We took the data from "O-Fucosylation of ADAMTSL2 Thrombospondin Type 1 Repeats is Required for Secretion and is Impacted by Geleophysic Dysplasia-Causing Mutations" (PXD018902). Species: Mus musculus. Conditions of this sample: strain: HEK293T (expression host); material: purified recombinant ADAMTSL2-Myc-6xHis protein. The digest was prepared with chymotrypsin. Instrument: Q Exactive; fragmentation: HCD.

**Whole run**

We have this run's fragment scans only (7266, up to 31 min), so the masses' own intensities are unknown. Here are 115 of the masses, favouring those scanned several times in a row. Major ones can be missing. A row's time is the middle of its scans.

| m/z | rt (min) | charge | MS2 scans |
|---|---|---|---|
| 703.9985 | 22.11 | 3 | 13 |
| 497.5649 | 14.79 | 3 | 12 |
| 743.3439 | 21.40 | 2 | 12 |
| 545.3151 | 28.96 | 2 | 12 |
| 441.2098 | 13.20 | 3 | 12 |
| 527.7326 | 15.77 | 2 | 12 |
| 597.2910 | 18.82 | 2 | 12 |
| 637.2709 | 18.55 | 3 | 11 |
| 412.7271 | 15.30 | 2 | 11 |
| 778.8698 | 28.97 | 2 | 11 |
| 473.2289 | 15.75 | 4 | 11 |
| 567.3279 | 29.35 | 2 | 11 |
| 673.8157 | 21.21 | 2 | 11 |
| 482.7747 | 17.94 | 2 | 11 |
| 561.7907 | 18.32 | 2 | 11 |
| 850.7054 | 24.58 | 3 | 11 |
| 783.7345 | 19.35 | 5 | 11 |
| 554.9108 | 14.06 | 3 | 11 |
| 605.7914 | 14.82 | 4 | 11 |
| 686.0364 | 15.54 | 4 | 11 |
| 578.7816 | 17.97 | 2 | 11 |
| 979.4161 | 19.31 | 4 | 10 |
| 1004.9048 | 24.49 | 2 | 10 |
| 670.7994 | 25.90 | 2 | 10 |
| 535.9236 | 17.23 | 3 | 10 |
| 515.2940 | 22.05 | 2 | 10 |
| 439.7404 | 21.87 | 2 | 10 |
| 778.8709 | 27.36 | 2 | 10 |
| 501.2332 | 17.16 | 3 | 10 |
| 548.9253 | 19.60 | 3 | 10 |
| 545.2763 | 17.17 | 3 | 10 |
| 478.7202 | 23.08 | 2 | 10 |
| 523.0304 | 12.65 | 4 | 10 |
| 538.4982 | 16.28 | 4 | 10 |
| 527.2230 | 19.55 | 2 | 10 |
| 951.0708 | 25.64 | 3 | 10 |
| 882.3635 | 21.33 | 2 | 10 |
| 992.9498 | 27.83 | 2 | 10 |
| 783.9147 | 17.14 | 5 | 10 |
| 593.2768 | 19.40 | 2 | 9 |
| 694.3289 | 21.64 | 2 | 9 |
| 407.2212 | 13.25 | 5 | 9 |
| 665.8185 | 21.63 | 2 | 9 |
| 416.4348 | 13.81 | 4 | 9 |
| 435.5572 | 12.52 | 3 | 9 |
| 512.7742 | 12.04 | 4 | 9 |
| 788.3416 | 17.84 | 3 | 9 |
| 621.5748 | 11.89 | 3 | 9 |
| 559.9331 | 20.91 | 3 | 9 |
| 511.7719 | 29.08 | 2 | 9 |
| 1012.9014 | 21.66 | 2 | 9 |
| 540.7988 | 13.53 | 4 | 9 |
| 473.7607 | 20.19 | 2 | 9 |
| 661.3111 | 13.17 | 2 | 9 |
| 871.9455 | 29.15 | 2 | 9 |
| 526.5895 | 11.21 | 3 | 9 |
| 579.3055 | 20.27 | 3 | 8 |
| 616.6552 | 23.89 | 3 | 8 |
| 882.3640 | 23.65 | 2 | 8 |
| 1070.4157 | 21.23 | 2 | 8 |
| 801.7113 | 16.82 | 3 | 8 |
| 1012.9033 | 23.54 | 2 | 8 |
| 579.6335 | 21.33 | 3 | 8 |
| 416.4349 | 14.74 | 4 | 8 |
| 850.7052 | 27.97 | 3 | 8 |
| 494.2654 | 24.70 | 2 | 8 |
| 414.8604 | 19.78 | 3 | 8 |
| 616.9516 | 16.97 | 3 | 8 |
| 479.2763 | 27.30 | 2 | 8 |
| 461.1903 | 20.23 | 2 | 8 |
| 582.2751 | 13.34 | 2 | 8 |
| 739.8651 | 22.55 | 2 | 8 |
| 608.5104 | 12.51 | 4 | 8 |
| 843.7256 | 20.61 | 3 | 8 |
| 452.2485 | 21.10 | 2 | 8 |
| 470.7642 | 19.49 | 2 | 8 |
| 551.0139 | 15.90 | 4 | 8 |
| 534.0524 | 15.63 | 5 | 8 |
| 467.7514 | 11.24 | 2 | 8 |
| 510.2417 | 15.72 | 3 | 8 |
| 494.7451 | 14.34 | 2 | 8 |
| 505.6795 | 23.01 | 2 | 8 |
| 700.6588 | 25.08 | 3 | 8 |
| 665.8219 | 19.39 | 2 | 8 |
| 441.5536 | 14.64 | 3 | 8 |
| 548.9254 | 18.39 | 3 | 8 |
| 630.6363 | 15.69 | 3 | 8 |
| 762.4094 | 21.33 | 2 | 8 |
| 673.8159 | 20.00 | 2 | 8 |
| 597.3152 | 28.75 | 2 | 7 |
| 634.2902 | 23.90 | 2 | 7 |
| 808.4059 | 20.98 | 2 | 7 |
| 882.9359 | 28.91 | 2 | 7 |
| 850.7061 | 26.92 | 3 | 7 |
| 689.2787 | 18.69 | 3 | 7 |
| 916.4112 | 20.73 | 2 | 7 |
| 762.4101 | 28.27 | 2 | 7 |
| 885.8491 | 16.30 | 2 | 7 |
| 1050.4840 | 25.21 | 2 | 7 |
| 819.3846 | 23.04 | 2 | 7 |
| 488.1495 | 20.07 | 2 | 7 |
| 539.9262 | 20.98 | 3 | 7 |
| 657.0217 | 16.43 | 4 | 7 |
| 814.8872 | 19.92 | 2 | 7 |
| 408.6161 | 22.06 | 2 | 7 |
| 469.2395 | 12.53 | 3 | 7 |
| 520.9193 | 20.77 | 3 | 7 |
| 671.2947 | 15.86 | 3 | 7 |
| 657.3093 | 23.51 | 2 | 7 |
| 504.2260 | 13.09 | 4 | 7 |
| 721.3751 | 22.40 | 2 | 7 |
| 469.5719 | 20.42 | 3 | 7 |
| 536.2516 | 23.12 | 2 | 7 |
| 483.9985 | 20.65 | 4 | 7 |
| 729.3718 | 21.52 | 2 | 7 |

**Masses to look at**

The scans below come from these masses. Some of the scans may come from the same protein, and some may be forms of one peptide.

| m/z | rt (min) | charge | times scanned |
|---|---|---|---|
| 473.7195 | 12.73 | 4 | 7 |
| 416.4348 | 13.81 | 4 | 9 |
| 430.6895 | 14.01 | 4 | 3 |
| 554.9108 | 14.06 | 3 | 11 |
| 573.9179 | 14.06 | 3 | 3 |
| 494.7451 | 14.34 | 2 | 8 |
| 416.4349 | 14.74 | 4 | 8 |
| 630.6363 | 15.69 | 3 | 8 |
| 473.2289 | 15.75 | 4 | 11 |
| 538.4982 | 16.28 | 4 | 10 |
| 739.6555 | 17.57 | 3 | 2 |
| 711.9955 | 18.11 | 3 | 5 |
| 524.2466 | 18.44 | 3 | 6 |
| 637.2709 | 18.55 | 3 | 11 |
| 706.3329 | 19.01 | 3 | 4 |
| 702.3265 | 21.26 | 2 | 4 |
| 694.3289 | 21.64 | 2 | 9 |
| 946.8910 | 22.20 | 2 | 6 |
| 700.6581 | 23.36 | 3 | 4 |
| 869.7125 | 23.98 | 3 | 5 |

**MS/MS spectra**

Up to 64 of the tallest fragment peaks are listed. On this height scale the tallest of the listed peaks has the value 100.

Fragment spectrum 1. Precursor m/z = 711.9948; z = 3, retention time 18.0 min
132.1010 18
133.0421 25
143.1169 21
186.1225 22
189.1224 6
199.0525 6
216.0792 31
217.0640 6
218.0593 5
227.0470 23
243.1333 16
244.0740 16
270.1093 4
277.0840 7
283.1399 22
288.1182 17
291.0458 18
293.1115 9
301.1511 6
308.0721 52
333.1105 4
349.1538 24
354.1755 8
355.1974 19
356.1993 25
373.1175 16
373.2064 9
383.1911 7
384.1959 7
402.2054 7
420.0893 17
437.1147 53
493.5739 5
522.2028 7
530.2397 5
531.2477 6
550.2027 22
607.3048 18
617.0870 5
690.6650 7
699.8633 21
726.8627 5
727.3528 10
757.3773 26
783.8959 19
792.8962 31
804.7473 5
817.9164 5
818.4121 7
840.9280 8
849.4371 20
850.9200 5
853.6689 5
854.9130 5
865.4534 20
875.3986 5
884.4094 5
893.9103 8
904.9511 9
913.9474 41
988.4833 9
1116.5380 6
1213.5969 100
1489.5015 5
Rank 1: C(cam)M(ox)ELAN(deam)GKPQIRSGPEC(cam)GL
Assignment confidence: secure
Explained peaks: {"132.1010": "y1", "133.0421": "a1", "186.1225": "internal GK", "189.1224": "y2", "218.0593": "internal C(cam)G", "243.1333": "internal EL", "244.0740": "b2-CH4SO", "277.0840": "internal M(ox)E", "301.1511": "internal N(deam)GK", "308.0721": "b2", "349.1538": "y3", "373.1175": "b3-CH4SO", "437.1147": "b3", "522.2028": "a4", "550.2027": "b4", "607.3048": "y11^2", "690.6650": "precursor-CH4SO^3", "699.8633": "y13^2", "757.3773": "y14^2", "783.8959": "y15-H2O^2", "792.8962": "y15^2", "840.9280": "y16-NH3^2", "849.4371": "y16^2", "875.3986": "y8", "884.4094": "b16-H2O^2", "904.9511": "y17-H2O^2", "913.9474": "y17^2", "988.4833": "y9", "1116.5380": "y10", "1213.5969": "y11"}

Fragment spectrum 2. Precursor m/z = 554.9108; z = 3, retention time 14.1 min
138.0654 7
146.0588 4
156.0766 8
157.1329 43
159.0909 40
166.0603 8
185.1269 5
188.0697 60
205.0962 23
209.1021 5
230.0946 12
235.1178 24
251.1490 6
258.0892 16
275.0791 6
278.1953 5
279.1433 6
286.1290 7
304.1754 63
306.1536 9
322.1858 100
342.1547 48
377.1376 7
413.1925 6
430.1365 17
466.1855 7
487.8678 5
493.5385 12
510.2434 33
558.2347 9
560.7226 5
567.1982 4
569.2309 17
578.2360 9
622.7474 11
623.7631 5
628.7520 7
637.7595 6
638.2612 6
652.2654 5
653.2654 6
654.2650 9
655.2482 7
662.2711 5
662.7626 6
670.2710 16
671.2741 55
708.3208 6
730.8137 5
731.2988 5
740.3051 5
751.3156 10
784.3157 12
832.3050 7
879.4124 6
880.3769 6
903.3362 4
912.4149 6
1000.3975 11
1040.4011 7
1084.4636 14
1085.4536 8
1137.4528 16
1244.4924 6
Rank 1: AIHPC(cam)GDKNC(cam)PAHW
Assignment confidence: secure
Explained peaks: {"157.1329": "a2", "159.0909": "imm W", "185.1269": "b2", "205.0962": "y1", "209.1021": "internal AH", "230.0946": "internal PC(cam)-CO", "235.1178": "internal HP", "251.1490": "internal IH", "258.0892": "internal PC(cam)", "275.0791": "internal NC(cam)", "304.1754": "b3-H2O", "306.1536": "internal PAH", "322.1858": "b3", "342.1547": "y2", "413.1925": "y3", "430.1365": "internal PC(cam)GD", "466.1855": "internal C(cam)PAH", "493.5385": "y12^3", "510.2434": "y4", "558.2347": "internal PC(cam)GDK", "622.7474": "y10^2", "662.2711": "y11-H2O^2", "662.7626": "y11-NH3^2", "670.2710": "y5", "671.2741": "y11^2", "751.3156": "b7", "784.3157": "y6", "879.4124": "b8", "912.4149": "y7", "1084.4636": "y9", "1244.4924": "y10"}

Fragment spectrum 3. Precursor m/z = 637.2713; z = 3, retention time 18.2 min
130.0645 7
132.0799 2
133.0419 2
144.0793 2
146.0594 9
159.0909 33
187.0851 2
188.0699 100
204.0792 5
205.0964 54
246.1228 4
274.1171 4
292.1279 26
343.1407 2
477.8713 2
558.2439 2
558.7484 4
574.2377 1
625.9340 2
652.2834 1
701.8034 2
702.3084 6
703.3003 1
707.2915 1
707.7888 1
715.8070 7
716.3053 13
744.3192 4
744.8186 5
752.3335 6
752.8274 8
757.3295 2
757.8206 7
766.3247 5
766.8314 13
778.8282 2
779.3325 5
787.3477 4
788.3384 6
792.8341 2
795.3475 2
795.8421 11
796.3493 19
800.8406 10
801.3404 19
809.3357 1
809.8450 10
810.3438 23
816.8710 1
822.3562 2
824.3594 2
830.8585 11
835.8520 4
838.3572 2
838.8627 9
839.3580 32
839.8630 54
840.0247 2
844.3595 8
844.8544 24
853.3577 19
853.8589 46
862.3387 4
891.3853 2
Rank 1: C(cam)AGREC(cam)QPRWETSSW
Assignment confidence: secure
Explained peaks: {"133.0419": "a1", "159.0909": "imm W", "187.0851": "y1-H2O", "204.0792": "a2", "205.0964": "y1", "274.1171": "y2-H2O", "292.1279": "y2", "558.2439": "b9^2", "574.2377": "b5", "707.2915": "b11-NH3^2", "707.7888": "b11-NH3^2 iso1", "715.8070": "b11^2", "757.3295": "b12-H2O^2", "757.8206": "b12-NH3^2", "766.3247": "b12^2", "800.8406": "b13-H2O^2", "801.3404": "b13-NH3^2", "809.8450": "b13^2", "830.8585": "y13-H2O^2", "839.8630": "y13^2", "844.3595": "b14-H2O^2", "844.8544": "b14-NH3^2", "853.3577": "b14^2"}

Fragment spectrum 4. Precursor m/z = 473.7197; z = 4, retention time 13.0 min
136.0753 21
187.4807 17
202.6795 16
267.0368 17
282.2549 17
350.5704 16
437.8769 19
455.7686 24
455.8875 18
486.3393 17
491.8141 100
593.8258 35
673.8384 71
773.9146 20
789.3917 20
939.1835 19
Rank 1: GPC(cam)SGSC(cam)GQGRTIRHVY
Assignment confidence: uncertain
Explained peaks: {"136.0753": "imm Y", "593.8258": "y10^2", "673.8384": "y11^2", "789.3917": "y14^2"}

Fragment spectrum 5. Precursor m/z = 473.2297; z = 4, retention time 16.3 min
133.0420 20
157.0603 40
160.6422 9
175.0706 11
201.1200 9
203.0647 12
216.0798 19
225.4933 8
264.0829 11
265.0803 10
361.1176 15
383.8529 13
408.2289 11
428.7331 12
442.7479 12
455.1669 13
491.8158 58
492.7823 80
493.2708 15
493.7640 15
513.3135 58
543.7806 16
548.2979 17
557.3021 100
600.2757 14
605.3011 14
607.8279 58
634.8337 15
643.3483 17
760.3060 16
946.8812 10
Rank 1: SDLC(cam)EATEAVRPEERK
Assignment confidence: probable
Explained peaks: {"133.0420": "imm C(cam)", "175.0706": "a2", "203.0647": "b2", "361.1176": "internal C(cam)EA", "492.7823": "y8^2", "548.2979": "y9-H2O^2", "557.3021": "y9^2", "607.8279": "y10^2", "634.8337": "y11-NH3^2", "643.3483": "y11^2"}

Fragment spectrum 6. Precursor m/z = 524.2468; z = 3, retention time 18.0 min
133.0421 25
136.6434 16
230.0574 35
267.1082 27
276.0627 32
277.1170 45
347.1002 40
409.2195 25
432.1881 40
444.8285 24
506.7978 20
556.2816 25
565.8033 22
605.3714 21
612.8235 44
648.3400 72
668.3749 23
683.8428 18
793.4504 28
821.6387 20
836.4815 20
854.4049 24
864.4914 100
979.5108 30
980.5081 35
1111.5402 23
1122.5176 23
Rank 1: C(cam)DALTRPEPVHEF
Assignment confidence: probable
Explained peaks: {"133.0421": "a1", "267.1082": "internal HE", "276.0627": "b2", "277.1170": "y2-H2O", "347.1002": "b3", "432.1881": "y3", "556.2816": "y9^2", "612.8235": "y10^2", "648.3400": "y11^2", "854.4049": "y7", "1111.5402": "y9", "1122.5176": "b10-NH3"}

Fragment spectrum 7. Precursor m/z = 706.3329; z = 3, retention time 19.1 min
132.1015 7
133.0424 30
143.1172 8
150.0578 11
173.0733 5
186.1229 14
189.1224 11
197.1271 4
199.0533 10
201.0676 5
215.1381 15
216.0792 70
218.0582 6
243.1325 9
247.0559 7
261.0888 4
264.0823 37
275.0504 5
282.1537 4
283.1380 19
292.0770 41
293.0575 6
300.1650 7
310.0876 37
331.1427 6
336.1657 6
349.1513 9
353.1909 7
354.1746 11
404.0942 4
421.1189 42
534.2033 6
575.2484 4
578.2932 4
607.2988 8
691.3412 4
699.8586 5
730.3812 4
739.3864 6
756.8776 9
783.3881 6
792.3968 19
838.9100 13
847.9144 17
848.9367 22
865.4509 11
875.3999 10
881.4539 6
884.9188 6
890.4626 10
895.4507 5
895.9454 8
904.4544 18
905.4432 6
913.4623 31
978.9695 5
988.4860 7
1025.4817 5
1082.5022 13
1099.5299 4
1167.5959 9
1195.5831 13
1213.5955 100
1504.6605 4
Relative to scan 1, the neutral mass is about 16.99 Da lighter. Recurring here: that scan's y1, y2, y3, y8, y9, y11 and y11^2.
Rank 1: C(cam)MELANGKPQIRSGPEC(cam)GL
Assignment confidence: secure
Explained peaks: {"132.1015": "y1", "133.0424": "a1", "186.1229": "internal GK", "189.1224": "y2", "215.1381": "internal EL-CO", "218.0582": "internal C(cam)G", "243.1325": "internal EL", "261.0888": "internal ME", "264.0823": "a2", "292.0770": "b2", "300.1650": "internal NGK", "331.1427": "y3-H2O", "349.1513": "y3", "421.1189": "b3", "534.2033": "b4", "575.2484": "y5", "607.2988": "y11^2", "691.3412": "b12-NH3^2", "699.8586": "b12^2", "756.8776": "y14^2", "783.3881": "y15-H2O^2", "792.3968": "y15^2", "848.9367": "y16^2", "875.3999": "y8", "884.9188": "b16^2", "904.4544": "y17-H2O^2", "913.4623": "y17^2", "978.9695": "y18^2", "988.4860": "y9", "1099.5299": "y10-NH3", "1195.5831": "y11-H2O", "1213.5955": "y11"}

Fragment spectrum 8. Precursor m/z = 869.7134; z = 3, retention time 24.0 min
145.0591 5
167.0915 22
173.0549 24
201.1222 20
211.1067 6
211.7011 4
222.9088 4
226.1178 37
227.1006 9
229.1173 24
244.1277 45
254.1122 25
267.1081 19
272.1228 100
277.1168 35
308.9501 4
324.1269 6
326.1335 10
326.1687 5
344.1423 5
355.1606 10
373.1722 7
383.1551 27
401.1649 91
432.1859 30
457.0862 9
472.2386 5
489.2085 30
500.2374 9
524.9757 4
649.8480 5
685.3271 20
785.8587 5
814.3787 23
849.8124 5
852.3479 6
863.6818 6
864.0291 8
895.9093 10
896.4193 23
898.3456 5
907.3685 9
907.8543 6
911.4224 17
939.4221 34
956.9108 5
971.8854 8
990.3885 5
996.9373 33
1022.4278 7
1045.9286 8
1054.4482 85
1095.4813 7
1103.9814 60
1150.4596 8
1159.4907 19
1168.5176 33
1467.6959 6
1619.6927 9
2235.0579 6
Rank 1: DGVEVDDSYC(cam)DALTRPEPVH(cam)EF
Assignment confidence: favoured
Explained peaks: {"145.0591": "a2", "173.0549": "b2", "201.1222": "internal VE-CO", "211.1067": "internal VE-H2O", "227.1006": "internal PE", "229.1173": "internal VE", "244.1277": "a3", "254.1122": "b3-H2O", "272.1228": "b3", "277.1168": "y2-H2O", "324.1269": "internal H(cam)E", "326.1335": "internal EVD-H2O", "326.1687": "internal EPV", "344.1423": "internal EVD", "373.1722": "a4", "383.1551": "b4-H2O", "401.1649": "b4", "472.2386": "a5", "489.2085": "y3", "500.2374": "b5", "685.3271": "y5", "814.3787": "y6", "864.0291": "precursor-NH3^3", "895.9093": "y14^2", "911.4224": "y7", "939.4221": "y15^2", "996.9373": "y16^2", "1045.9286": "y17-NH3^2", "1054.4482": "y17^2", "1095.4813": "y18-NH3^2", "1103.9814": "y18^2", "1159.4907": "y19-H2O^2", "1168.5176": "y19^2"}

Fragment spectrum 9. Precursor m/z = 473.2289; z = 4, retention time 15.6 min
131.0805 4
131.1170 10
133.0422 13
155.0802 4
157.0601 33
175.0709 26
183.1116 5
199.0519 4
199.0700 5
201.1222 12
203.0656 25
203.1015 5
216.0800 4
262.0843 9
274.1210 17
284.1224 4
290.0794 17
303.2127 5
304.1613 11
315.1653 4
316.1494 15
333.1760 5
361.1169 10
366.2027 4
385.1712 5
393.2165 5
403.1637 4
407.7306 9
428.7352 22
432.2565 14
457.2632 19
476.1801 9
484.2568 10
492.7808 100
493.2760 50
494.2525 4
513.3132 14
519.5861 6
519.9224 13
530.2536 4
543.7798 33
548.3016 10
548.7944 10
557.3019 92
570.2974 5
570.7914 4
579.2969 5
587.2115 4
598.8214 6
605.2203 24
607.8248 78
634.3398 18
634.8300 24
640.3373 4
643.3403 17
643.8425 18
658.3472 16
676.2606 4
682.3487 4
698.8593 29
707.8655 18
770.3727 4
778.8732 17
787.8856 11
Same precursor as scan 5. Recurring here: scan 5's b2, y8^2, y9^2, y10^2 and y11^2.
Rank 1: SDLC(cam)EATEAVRPEERK
Assignment confidence: secure
Explained peaks: {"133.0422": "imm C(cam)", "175.0709": "a2", "203.0656": "b2", "262.0843": "internal C(cam)E-CO", "274.1210": "internal LC(cam)", "290.0794": "internal C(cam)E", "303.2127": "y2", "316.1494": "b3", "361.1169": "internal C(cam)EA", "403.1637": "internal LC(cam)E", "407.7306": "y6^2", "432.2565": "y3", "457.2632": "y7^2", "476.1801": "b4", "492.7808": "y8^2", "548.3016": "y9-H2O^2", "548.7944": "y9-NH3^2", "557.3019": "y9^2", "587.2115": "b5-H2O", "598.8214": "y10-H2O^2", "605.2203": "b5", "607.8248": "y10^2", "634.3398": "y11-H2O^2", "634.8300": "y11-NH3^2", "640.3373": "y5-H2O", "643.3403": "y11^2", "643.8425": "y11^2 iso1", "658.3472": "y5", "676.2606": "b6", "698.8593": "y12-H2O^2", "707.8655": "y12^2", "778.8732": "y13-H2O^2", "787.8856": "y13^2"}

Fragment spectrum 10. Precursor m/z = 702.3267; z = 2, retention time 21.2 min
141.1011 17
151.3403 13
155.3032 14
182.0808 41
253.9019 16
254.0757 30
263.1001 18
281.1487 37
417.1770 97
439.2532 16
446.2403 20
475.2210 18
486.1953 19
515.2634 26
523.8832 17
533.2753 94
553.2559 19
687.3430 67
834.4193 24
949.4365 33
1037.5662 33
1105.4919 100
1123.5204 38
Rank 1: (cam)-KM(ox)LSPGFDSSVY
Assignment confidence: uncertain
Other candidates: K(cam)M(ox)LSPGFDSSVY (outside chance)
Explained peaks (first sequence): {"182.0808": "y1", "263.1001": "internal FD", "281.1487": "y2", "417.1770": "internal PGFD", "446.2403": "b3", "475.2210": "b8^2", "515.2634": "b4-H2O", "533.2753": "b4", "553.2559": "b10-H2O^2", "687.3430": "b6", "834.4193": "b7", "949.4365": "b8", "1105.4919": "b10-H2O", "1123.5204": "b10"}

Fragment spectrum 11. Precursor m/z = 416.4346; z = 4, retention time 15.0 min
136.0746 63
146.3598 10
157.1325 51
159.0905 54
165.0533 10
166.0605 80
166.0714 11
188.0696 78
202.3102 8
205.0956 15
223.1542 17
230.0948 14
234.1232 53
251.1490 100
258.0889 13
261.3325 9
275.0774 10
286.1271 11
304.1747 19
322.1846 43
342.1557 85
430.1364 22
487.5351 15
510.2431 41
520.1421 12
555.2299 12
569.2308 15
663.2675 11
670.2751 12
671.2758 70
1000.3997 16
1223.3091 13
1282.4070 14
The same neutral mass as scan 2, in a different charge state. The peaks in common include that scan's b3, y1, y2, y4, y5 and y11^2.
Rank 1: AIHPC(cam)GDKNC(cam)PAHW
Assignment confidence: probable
Explained peaks: {"157.1325": "a2", "159.0905": "imm W", "205.0956": "y1", "304.1747": "b3-H2O", "322.1846": "b3", "342.1557": "y2", "430.1364": "internal PC(cam)GD", "510.2431": "y4", "670.2751": "y5", "671.2758": "y11^2"}

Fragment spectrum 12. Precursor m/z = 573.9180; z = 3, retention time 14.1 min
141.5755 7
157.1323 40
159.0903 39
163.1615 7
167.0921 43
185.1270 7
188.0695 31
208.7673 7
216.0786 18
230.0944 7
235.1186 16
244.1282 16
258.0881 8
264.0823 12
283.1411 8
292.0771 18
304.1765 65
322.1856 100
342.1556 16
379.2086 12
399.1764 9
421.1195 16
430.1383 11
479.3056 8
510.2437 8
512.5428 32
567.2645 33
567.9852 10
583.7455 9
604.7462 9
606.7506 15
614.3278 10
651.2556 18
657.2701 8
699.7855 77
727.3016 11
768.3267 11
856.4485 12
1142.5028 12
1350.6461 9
Rank 1: AIHPC(cam)GDKNC(cam)PAH(cam)W
Assignment confidence: outside chance
Explained peaks: {"157.1323": "a2", "159.0903": "imm W", "185.1270": "b2", "230.0944": "internal PC(cam)-CO", "235.1186": "internal HP", "244.1282": "internal DK", "258.0881": "internal PC(cam)", "304.1765": "b3-H2O", "322.1856": "b3", "399.1764": "y2", "430.1383": "internal PC(cam)GD", "512.5428": "y12^3", "567.2645": "y4", "651.2556": "y10^2", "699.7855": "y11^2", "727.3016": "y5", "768.3267": "y12^2"}

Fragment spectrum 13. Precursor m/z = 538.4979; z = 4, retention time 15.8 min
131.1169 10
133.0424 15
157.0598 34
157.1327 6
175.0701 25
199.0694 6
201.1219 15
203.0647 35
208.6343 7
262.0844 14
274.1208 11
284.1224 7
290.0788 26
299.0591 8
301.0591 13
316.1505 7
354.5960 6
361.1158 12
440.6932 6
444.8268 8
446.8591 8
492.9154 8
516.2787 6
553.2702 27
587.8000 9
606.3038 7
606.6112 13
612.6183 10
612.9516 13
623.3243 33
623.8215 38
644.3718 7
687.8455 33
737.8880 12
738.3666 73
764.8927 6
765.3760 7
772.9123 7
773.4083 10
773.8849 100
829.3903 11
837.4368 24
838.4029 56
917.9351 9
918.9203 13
Relative to scan 5, this peptide measures about 261.07 Da heavier. Shared peaks include scan 5's b2. Moved by the same mass, divided by the ion's charge: scan 5's y8^2 to 623.3243 (y10^2 here), y9^2 to 687.8455 (y11^2 here), y10^2 to 738.3666 (y12^2 here), y11^2 to 773.8849 (y13^2 here).
Rank 1: SDLC(cam)EATEAVRPEERKTC(cam)
Assignment confidence: probable
Explained peaks: {"133.0424": "imm C(cam)", "175.0701": "a2", "203.0647": "b2", "262.0844": "y2-H2O", "274.1208": "internal LC(cam)", "290.0788": "internal C(cam)E", "316.1505": "b3", "361.1158": "internal C(cam)EA", "587.8000": "y9^2", "612.6183": "y15^3", "612.9516": "y15^3 iso1", "623.3243": "y10^2", "623.8215": "y10^2 iso1", "687.8455": "y11^2", "738.3666": "y12^2", "764.8927": "y13-H2O^2", "765.3760": "y13-NH3^2", "773.8849": "y13^2", "829.3903": "y14-H2O^2", "838.4029": "y14^2"}

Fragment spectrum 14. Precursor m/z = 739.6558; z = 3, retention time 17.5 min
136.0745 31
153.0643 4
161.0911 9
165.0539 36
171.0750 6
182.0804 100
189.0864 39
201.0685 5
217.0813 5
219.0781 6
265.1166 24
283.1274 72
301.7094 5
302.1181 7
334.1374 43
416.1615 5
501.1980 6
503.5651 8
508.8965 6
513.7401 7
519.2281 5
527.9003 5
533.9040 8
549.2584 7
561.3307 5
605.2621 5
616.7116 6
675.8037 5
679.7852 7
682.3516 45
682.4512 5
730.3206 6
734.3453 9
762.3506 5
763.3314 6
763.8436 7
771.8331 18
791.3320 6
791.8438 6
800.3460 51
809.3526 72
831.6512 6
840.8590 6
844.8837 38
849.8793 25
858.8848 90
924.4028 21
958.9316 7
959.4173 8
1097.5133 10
Rank 1: KLSSHEPC(cam)SATC(cam)TTGVMSTY
Assignment confidence: secure
Explained peaks: {"136.0745": "imm Y", "161.0911": "internal ST-CO", "171.0750": "internal ST-H2O", "182.0804": "y1", "189.0864": "internal ST", "201.0685": "internal MS-H2O", "219.0781": "internal MS", "265.1166": "y2-H2O", "283.1274": "y2", "416.1615": "internal PC(cam)SA", "501.1980": "y4", "513.7401": "b9^2", "549.2584": "b10^2", "679.7852": "b12^2", "682.3516": "b6", "730.3206": "b13^2", "771.8331": "b14-H2O^2", "800.3460": "b15-H2O^2", "809.3526": "b15^2", "849.8793": "b16-H2O^2", "858.8848": "b16^2", "924.4028": "b17^2", "958.9316": "b18-H2O^2", "959.4173": "b18-NH3^2", "1097.5133": "b10"}

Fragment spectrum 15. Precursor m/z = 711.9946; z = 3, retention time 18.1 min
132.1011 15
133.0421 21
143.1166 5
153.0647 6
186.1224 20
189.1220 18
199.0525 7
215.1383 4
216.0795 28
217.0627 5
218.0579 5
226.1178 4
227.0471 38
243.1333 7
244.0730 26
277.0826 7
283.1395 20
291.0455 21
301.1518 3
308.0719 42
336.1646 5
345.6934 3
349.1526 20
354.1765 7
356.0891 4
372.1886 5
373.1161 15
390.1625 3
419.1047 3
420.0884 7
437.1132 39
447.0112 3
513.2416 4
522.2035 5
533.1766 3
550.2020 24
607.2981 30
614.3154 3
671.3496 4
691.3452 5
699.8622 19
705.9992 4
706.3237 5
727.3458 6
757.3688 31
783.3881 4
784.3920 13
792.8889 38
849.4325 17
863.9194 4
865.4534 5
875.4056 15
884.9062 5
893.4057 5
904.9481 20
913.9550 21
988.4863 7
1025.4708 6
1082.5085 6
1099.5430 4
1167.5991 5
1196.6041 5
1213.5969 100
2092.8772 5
Same precursor as scan 1 and at about the same time. Recurring here: scan 1's y9, y11, y11^2, y13^2, y14^2, y15^2, y16^2 and y17^2.
Rank 1: C(cam)M(ox)ELAN(deam)GKPQIRSGPEC(cam)GL
Assignment confidence: secure
Explained peaks: {"132.1011": "y1", "133.0421": "a1", "186.1224": "internal GK", "189.1220": "y2", "215.1383": "internal EL-CO", "218.0579": "internal C(cam)G", "226.1178": "internal PQ", "243.1333": "internal EL", "244.0730": "b2-CH4SO", "277.0826": "internal M(ox)E", "301.1518": "internal N(deam)GK", "308.0719": "b2", "349.1526": "y3", "372.1886": "internal AN(deam)GK", "373.1161": "b3-CH4SO", "419.1047": "b3-H2O", "437.1132": "b3", "522.2035": "a4", "550.2020": "b4", "607.2981": "y11^2", "671.3496": "y12^2", "691.3452": "y13-NH3^2", "699.8622": "y13^2", "705.9992": "precursor-H2O^3", "706.3237": "precursor-NH3^3", "757.3688": "y14^2", "792.8889": "y15^2", "849.4325": "y16^2", "875.4056": "y8", "884.9062": "b16-NH3^2", "893.4057": "b16^2", "904.9481": "y17-H2O^2", "913.9550": "y17^2", "988.4863": "y9", "1213.5969": "y11"}

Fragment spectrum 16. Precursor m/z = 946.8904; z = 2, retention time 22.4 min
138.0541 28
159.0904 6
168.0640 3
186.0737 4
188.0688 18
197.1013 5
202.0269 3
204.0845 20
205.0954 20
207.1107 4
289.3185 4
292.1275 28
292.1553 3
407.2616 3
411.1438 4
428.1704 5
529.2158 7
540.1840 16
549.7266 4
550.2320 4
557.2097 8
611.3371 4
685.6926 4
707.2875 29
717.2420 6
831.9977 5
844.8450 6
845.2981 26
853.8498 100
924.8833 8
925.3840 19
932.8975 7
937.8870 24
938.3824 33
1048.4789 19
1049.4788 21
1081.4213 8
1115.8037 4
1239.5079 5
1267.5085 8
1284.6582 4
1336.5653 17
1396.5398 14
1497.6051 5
Compared with scan 3, this peptide measures about 17.03 Da lighter. Shared peaks include scan 3's y1 and y2. Moved by the same mass, divided by the ion's charge: that scan's b5 to 557.2097, b9^2 to 549.7266, b11^2 to 707.2875, b14^2 to 844.8450.
Rank 1: C(pyrocam)AGREC(cam)QPRWETSSW
Assignment confidence: favoured
Explained peaks: {"159.0904": "imm W", "205.0954": "y1", "292.1275": "y2", "411.1438": "b4-NH3", "428.1704": "b4", "529.2158": "a5", "540.1840": "b5-NH3", "549.7266": "b9^2", "550.2320": "b9^2 iso1", "557.2097": "b5", "707.2875": "b11^2", "717.2420": "b6", "844.8450": "b14^2", "845.2981": "b7", "937.8870": "precursor-H2O^2", "938.3824": "precursor-NH3^2", "1048.4789": "y8", "1049.4788": "y8 iso1", "1081.4213": "b9-NH3", "1267.5085": "b10-NH3", "1336.5653": "y10", "1396.5398": "b11-NH3", "1497.6051": "b12-NH3"}

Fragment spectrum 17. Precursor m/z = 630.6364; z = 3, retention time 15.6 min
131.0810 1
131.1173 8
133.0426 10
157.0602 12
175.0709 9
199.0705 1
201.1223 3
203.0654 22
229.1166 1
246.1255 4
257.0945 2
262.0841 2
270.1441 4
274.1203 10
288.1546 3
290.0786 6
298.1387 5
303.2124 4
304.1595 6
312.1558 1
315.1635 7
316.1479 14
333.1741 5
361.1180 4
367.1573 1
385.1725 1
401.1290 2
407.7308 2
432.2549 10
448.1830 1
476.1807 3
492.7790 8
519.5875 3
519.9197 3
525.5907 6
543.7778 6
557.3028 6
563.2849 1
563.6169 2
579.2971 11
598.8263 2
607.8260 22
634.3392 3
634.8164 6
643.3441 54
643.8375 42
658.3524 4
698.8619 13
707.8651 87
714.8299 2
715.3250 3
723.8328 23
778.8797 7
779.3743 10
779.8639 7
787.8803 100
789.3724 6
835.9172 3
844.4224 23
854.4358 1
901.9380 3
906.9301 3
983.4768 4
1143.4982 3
Same neutral mass as scan 9, in a different charge state and at about the same time. The peaks in common include scan 9's y5, y6^2, y8^2, y9^2, y10^2, y11^2, y12^2 and y13^2.
Rank 1: SDLC(cam)EATEAVRPEERK
Assignment confidence: secure
Explained peaks: {"133.0426": "imm C(cam)", "175.0709": "a2", "201.1223": "internal DL-CO", "203.0654": "b2", "229.1166": "internal DL", "246.1255": "internal LC(cam)-CO", "262.0841": "internal C(cam)E-CO", "274.1203": "internal LC(cam)", "288.1546": "a3", "290.0786": "internal C(cam)E", "298.1387": "b3-H2O", "303.2124": "y2", "316.1479": "b3", "361.1180": "internal C(cam)EA", "407.7308": "y6^2", "432.2549": "y3", "448.1830": "a4", "476.1807": "b4", "492.7790": "y8^2", "525.5907": "y13^3", "557.3028": "y9^2", "563.2849": "y14^3", "563.6169": "y14^3 iso1", "598.8263": "y10-H2O^2", "607.8260": "y10^2", "634.3392": "y11-H2O^2", "643.3441": "y11^2", "658.3524": "y5", "698.8619": "y12-H2O^2", "707.8651": "y12^2", "778.8797": "y13-H2O^2", "779.3743": "y13-NH3^2", "787.8803": "y13^2", "844.4224": "y14^2", "901.9380": "y15^2"}

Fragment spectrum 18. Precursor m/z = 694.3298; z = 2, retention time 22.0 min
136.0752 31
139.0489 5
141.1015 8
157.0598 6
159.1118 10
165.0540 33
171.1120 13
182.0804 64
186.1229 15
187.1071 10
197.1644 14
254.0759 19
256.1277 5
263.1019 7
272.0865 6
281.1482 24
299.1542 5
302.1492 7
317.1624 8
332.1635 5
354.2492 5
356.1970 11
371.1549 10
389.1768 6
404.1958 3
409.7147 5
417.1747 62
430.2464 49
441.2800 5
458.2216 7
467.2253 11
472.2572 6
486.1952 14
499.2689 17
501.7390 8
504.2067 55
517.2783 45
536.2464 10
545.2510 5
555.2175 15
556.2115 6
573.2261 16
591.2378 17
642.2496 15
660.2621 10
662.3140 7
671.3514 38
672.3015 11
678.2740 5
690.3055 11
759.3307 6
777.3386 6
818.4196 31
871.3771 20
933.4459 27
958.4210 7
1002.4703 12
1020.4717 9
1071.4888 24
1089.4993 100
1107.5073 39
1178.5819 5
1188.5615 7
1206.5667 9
Rank 1: (cam)-KMLSPGFDSSVY
Assignment confidence: uncertain
Other candidates: K(cam)MLSPGFDSSVY (outside chance)
Explained peaks (first sequence): {"136.0752": "imm Y", "159.1118": "internal SV-CO", "182.0804": "y1", "186.1229": "b1", "187.1071": "internal SV", "263.1019": "internal FD", "281.1482": "y2", "299.1542": "b2-H2O", "302.1492": "internal PGF", "317.1624": "b2", "332.1635": "internal MLS", "389.1768": "internal SPGF", "409.7147": "b7^2", "417.1747": "internal PGFD", "430.2464": "b3", "458.2216": "b8-H2O^2", "467.2253": "b8^2", "499.2689": "b4-H2O", "501.7390": "b9-H2O^2", "504.2067": "internal PGFDS", "517.2783": "b4", "545.2510": "b10-H2O^2", "591.2378": "internal PGFDSS", "671.3514": "b6", "818.4196": "b7", "871.3771": "y8", "933.4459": "b8", "1002.4703": "b9-H2O", "1020.4717": "b9", "1071.4888": "y10", "1089.4993": "b10-H2O", "1107.5073": "b10", "1178.5819": "a11", "1188.5615": "b11-H2O", "1206.5667": "b11"}

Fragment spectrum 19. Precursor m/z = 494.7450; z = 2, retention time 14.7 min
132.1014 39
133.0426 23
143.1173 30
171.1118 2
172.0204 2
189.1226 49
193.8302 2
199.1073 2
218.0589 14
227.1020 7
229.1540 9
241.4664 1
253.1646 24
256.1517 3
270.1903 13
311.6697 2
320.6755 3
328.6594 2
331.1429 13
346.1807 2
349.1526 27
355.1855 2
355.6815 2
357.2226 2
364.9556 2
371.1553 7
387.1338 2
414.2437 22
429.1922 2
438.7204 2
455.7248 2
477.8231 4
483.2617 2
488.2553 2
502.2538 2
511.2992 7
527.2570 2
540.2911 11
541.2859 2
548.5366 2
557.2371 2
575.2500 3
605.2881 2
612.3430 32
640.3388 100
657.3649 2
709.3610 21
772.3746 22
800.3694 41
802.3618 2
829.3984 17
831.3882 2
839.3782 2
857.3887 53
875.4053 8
Against scan 7, the neutral mass is about 1128.50 Da lighter. Recurring here: scan 7's y1, y2, y3, y5 and y8. Shifted by that mass, divided by the ion's charge: that scan's b16^2 to 320.6755 (b6^2 here).
Rank 1: IRSGPEC(cam)GL
Assignment confidence: secure
Explained peaks: {"132.1014": "y1", "133.0426": "imm C(cam)", "171.1118": "y2-H2O", "189.1226": "y2", "199.1073": "internal PE-CO", "218.0589": "internal C(cam)G", "227.1020": "internal PE", "253.1646": "b2-NH3", "256.1517": "b5^2", "270.1903": "b2", "311.6697": "b6-H2O^2", "320.6755": "b6^2", "331.1429": "y3-H2O", "349.1526": "y3", "357.2226": "b3", "371.1553": "internal SGPE", "387.1338": "internal PEC(cam)", "414.2437": "b4", "511.2992": "b5", "557.2371": "y5-H2O", "575.2500": "y5", "612.3430": "a6", "640.3388": "b6", "772.3746": "a7", "800.3694": "b7", "829.3984": "a8", "839.3782": "b8-H2O", "857.3887": "b8", "875.4053": "y8"}

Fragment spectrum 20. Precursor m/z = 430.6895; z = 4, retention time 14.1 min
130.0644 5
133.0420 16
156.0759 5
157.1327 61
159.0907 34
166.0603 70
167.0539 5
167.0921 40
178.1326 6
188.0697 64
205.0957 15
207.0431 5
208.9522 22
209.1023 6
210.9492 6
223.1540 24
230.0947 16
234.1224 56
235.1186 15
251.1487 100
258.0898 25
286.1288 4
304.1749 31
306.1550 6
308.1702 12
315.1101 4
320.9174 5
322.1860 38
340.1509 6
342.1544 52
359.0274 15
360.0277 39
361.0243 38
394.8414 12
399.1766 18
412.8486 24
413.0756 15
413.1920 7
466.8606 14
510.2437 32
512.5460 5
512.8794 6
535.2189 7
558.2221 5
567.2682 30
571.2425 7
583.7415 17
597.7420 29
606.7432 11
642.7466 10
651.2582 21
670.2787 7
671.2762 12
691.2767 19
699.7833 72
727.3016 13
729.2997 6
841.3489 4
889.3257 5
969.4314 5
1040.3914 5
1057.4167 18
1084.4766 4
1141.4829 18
Against scan 2, the neutral mass is about 57.02 Da heavier. Shared peaks include that scan's b3, y1, y2, y3, y4 and y5. Shifted by that mass, divided by the ion's charge: that scan's y7 to 969.4314, y9 to 1141.4829, y10^2 to 651.2582, y11^2 to 699.7833, y12^3 to 512.5460.
Rank 1: AIHPC(cam)GDK(cam)NC(cam)PAHW
Assignment confidence: uncertain
Other candidates: AIHPC(cam)GDKNC(cam)PAH(cam)W (outside chance); AIHPC(cam)GD(cam)KNC(cam)PAHW (outside chance)
Explained peaks (first sequence): {"133.0420": "imm C(cam)", "157.1327": "a2", "159.0907": "imm W", "205.0957": "y1", "304.1749": "b3-H2O", "306.1550": "internal PAH", "315.1101": "internal PC(cam)G", "322.1860": "b3", "342.1544": "y2", "413.1920": "y3", "466.8606": "y11^3", "510.2437": "y4", "512.5460": "y12^3", "512.8794": "y12^3 iso1", "571.2425": "y9^2", "642.7466": "y10-NH3^2", "651.2582": "y10^2", "670.2787": "y5", "691.2767": "y11-NH3^2", "699.7833": "y11^2", "729.2997": "internal PC(cam)GDK(cam)N", "969.4314": "y7", "1141.4829": "y9"}

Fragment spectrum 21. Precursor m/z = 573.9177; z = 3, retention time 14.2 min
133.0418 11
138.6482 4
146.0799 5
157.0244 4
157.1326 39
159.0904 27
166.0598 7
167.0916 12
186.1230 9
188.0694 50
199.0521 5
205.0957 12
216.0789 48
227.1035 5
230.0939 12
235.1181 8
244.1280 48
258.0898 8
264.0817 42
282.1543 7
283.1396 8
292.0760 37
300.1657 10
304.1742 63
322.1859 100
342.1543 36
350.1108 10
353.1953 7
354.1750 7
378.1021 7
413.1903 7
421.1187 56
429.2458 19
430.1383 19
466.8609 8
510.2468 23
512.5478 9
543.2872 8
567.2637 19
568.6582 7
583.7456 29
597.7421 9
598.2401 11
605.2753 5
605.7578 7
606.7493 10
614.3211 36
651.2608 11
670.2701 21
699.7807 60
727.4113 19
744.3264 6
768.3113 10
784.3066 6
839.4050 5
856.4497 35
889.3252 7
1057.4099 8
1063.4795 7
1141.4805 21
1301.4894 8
Against scan 2, this peptide measures about 57.02 Da heavier. Recurring here: that scan's b3, y1, y2, y3, y4, y5 and y6. Moved by the same mass, divided by the ion's charge: that scan's y9 to 1141.4805, y10 to 1301.4894, y10^2 to 651.2608, y11^2 to 699.7807.
Rank 1: AIHPC(cam)GDK(cam)NC(cam)PAHW
Assignment confidence: uncertain
Other candidates: AIHPC(cam)GD(cam)KNC(cam)PAHW (outside chance)
Explained peaks (first sequence): {"133.0418": "imm C(cam)", "157.1326": "a2", "159.0904": "imm W", "205.0957": "y1", "304.1742": "b3-H2O", "322.1859": "b3", "342.1543": "y2", "413.1903": "y3", "430.1383": "internal PC(cam)GD", "466.8609": "y11^3", "510.2468": "y4", "605.7578": "b10^2", "651.2608": "y10^2", "670.2701": "y5", "699.7807": "y11^2", "768.3113": "y12^2", "784.3066": "y6", "1141.4805": "y9", "1301.4894": "y10"}

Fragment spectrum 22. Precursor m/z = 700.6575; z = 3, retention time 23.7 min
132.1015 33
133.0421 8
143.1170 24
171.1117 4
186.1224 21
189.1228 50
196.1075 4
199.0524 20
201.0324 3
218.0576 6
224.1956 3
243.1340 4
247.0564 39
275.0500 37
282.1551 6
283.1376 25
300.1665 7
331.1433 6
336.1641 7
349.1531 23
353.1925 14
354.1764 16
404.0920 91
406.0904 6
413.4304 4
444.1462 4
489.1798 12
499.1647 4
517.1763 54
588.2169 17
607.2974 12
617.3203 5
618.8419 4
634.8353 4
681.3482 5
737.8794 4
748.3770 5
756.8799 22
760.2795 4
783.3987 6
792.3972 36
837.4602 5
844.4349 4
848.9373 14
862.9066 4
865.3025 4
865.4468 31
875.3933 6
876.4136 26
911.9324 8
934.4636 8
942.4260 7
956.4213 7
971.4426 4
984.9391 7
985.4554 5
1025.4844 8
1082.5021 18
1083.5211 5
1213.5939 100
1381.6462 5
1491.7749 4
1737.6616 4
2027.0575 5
Against scan 7, this peptide measures about 17.03 Da lighter. The peaks in common include that scan's y2, y3, y8, y11, y11^2, y14^2, y15^2 and y16^2. Shifted by that mass, divided by the ion's charge: scan 7's b2 to 275.0500, b3 to 404.0920, b4 to 517.1763, b16^2 to 876.4136.
Rank 1: C(pyrocam)MELANGKPQIRSGPEC(cam)GL
Assignment confidence: favoured
Explained peaks: {"132.1015": "y1", "133.0421": "imm C(cam)", "171.1117": "y2-H2O", "186.1224": "internal GK", "189.1228": "y2", "218.0576": "internal C(cam)G", "243.1340": "internal EL", "247.0564": "a2", "275.0500": "b2", "300.1665": "internal NGK", "331.1433": "y3-H2O", "349.1531": "y3", "404.0920": "b3", "489.1798": "a4", "499.1647": "b4-H2O", "517.1763": "b4", "588.2169": "b5", "607.2974": "y11^2", "748.3770": "y14-NH3^2", "756.8799": "y14^2", "783.3987": "y15-H2O^2", "792.3972": "y15^2", "848.9373": "y16^2", "875.3933": "y8", "876.4136": "b16^2", "956.4213": "b17^2", "984.9391": "b18^2", "1213.5939": "y11", "1381.6462": "b12"}

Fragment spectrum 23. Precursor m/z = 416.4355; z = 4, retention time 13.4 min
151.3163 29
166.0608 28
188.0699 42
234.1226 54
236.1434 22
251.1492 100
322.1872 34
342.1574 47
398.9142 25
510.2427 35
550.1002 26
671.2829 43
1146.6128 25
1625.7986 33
Same neutral mass as scan 2, at another charge. Recurring here: scan 2's b3, y2, y4 and y11^2.
Rank 1: AIHPC(cam)GDKNC(cam)PAHW
Assignment confidence: uncertain
Explained peaks: {"322.1872": "b3", "342.1574": "y2", "510.2427": "y4", "671.2829": "y11^2"}

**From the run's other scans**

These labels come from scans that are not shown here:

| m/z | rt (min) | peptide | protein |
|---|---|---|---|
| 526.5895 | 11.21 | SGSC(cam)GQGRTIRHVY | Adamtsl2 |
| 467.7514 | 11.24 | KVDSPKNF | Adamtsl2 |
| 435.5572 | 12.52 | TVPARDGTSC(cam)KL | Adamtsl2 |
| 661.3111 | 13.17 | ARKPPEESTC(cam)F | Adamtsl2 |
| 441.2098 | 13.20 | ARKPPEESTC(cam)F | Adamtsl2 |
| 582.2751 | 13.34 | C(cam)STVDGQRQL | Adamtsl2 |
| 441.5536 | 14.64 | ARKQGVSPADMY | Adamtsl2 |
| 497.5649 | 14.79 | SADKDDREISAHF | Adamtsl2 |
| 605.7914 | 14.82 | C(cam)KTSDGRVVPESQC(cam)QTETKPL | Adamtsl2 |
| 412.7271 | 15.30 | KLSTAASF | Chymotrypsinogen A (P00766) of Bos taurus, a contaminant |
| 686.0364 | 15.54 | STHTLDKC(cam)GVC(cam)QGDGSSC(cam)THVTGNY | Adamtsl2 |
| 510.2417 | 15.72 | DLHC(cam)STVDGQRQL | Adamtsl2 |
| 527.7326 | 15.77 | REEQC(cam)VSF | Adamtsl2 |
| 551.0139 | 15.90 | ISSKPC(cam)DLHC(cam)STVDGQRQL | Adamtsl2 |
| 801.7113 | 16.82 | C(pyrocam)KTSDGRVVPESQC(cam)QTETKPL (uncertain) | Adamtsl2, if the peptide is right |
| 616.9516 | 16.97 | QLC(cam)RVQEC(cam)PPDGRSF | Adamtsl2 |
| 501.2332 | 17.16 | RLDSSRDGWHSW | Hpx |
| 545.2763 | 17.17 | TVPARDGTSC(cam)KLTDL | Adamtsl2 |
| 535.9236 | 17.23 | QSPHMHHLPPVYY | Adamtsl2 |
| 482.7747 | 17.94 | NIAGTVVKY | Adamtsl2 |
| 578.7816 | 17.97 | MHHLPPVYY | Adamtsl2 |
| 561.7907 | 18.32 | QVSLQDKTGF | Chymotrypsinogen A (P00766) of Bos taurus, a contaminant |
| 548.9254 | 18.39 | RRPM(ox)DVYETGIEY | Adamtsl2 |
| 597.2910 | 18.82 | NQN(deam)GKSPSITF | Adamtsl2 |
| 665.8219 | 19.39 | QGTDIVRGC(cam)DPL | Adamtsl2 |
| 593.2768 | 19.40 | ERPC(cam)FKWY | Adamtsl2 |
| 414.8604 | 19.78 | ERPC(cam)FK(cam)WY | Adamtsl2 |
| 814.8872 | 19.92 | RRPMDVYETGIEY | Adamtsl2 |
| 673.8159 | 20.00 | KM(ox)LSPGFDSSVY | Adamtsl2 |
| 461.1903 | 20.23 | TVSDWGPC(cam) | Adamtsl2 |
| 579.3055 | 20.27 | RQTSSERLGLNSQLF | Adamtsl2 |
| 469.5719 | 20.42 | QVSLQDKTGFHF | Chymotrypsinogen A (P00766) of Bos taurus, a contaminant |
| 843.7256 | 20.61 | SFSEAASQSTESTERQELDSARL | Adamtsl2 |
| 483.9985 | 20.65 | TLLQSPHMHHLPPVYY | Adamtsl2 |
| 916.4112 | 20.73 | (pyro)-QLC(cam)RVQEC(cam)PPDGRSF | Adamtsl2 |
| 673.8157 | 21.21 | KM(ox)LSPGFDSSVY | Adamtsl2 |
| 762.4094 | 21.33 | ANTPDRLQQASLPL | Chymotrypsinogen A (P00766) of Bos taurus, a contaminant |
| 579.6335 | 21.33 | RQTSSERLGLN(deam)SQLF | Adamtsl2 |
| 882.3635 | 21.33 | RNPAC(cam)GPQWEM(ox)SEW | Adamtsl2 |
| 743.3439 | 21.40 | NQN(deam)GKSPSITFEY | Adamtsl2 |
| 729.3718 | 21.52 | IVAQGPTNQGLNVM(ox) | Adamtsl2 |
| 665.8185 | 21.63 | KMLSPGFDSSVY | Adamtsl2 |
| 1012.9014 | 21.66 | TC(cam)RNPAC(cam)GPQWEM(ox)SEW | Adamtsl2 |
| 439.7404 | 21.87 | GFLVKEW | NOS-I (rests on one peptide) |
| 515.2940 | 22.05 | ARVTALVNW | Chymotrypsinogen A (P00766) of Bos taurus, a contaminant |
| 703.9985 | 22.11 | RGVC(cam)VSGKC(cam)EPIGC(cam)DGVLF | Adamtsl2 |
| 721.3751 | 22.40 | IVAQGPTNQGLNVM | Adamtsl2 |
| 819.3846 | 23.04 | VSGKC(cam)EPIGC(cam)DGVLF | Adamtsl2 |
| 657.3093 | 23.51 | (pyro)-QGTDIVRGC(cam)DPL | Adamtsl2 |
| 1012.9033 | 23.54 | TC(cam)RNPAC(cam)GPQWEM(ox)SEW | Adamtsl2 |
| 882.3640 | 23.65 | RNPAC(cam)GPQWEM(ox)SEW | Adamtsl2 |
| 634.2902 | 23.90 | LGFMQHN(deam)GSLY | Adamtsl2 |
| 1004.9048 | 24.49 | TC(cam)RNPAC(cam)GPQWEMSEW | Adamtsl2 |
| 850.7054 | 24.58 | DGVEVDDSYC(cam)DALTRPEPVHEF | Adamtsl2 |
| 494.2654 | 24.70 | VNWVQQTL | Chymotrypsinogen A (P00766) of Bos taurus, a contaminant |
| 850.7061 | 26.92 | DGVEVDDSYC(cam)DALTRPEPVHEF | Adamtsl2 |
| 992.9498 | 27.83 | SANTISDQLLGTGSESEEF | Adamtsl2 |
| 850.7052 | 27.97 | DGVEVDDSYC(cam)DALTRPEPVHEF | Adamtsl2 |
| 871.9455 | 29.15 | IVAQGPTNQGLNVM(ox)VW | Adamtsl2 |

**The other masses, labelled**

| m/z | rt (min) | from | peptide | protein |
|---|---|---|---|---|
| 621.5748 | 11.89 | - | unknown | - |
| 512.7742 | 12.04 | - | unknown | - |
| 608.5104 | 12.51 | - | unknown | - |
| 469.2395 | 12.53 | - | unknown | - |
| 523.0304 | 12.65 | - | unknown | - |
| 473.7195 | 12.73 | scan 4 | GPC(cam)SGSC(cam)GQGRTIRHVY (uncertain) | Adamtsl2, if the peptide is right |
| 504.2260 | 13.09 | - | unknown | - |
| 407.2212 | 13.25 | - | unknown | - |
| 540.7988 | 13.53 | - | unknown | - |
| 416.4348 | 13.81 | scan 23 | AIHPC(cam)GDKNC(cam)PAHW (uncertain) | Adamtsl2, if the peptide is right |
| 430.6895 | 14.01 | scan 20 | AIHPC(cam)GDK(cam)NC(cam)PAHW (uncertain) | Adamtsl2, if the peptide is right |
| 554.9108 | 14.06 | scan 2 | AIHPC(cam)GDKNC(cam)PAHW | Adamtsl2 |
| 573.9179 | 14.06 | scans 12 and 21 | AIHPC(cam)GDK(cam)NC(cam)PAHW (uncertain) | Adamtsl2, if the peptide is right |
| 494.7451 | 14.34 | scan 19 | IRSGPEC(cam)GL | Adamtsl2 |
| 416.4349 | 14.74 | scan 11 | AIHPC(cam)GDKNC(cam)PAHW | Adamtsl2 |
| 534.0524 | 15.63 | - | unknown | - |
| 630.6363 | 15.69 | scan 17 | SDLC(cam)EATEAVRPEERK | Adamtsl2 |
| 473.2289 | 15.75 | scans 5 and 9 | SDLC(cam)EATEAVRPEERK | Adamtsl2 |
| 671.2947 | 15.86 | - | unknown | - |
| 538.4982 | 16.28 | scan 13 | SDLC(cam)EATEAVRPEERKTC(cam) | Adamtsl2 |
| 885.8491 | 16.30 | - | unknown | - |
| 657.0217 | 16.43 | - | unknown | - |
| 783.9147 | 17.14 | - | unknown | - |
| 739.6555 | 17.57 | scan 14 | KLSSHEPC(cam)SATC(cam)TTGVMSTY | Adamtsl2 |
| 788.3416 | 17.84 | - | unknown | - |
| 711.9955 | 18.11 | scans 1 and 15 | C(cam)M(ox)ELAN(deam)GKPQIRSGPEC(cam)GL | Adamtsl2 |
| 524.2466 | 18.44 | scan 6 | C(cam)DALTRPEPVHEF | Adamtsl2 |
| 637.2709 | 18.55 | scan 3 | C(cam)AGREC(cam)QPRWETSSW | Adamtsl2 |
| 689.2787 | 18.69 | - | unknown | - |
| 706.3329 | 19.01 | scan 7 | C(cam)MELANGKPQIRSGPEC(cam)GL | Adamtsl2 |
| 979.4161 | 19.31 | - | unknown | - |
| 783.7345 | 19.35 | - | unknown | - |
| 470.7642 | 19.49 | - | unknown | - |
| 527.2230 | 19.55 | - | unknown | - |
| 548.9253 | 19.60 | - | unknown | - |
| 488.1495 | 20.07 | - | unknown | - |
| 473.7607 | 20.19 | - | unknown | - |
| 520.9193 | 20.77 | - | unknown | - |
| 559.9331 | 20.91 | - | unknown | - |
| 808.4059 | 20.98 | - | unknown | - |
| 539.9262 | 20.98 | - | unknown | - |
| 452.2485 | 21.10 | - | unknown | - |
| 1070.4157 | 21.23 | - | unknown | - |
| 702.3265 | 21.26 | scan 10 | (cam)-KM(ox)LSPGFDSSVY (only a guess) | Adamtsl2, if the peptide is right |
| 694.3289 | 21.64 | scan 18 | (cam)-KMLSPGFDSSVY (site uncertain) | Adamtsl2 |
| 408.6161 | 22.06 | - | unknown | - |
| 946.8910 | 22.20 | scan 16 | C(pyrocam)AGREC(cam)QPRWETSSW (uncertain) | Adamtsl2, if the peptide is right |
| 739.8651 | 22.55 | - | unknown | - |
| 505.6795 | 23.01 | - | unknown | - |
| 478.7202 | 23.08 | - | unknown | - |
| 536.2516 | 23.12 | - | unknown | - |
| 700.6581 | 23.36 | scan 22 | C(pyrocam)MELANGKPQIRSGPEC(cam)GL (uncertain) | Adamtsl2, if the peptide is right |
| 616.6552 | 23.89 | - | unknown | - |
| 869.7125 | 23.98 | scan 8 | DGVEVDDSYC(cam)DALTRPEPVH(cam)EF (uncertain) | Adamtsl2, if the peptide is right |
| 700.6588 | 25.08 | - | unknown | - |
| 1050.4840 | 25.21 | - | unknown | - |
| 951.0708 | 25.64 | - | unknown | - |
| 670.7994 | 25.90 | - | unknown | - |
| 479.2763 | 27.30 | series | probably an ethoxylated polymer, one of a series with steps of C2H4O | - |
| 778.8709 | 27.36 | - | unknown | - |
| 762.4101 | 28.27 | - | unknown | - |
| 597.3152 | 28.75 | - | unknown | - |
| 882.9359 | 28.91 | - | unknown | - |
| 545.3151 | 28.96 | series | probably an ethoxylated polymer, one of a series with steps of C2H4O | - |
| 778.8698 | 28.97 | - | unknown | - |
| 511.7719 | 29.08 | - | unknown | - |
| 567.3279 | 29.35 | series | probably an ethoxylated polymer, one of a series with steps of C2H4O | - |

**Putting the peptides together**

- Scans 1, 2, 3, 5, 6, 7, 9, 11, 13, 14, 15, 17, 18 and 19: 9 peptides of ADAMTS-like protein 2 (Adamtsl2, Q7TSK7). These scans cover residues 575-594, 610-637, 657-686, 791-804 and 827-845 of its 957 residues. Scans 4, 8, 10, 12, 16, 20, 21, 22 and 23 may belong here too.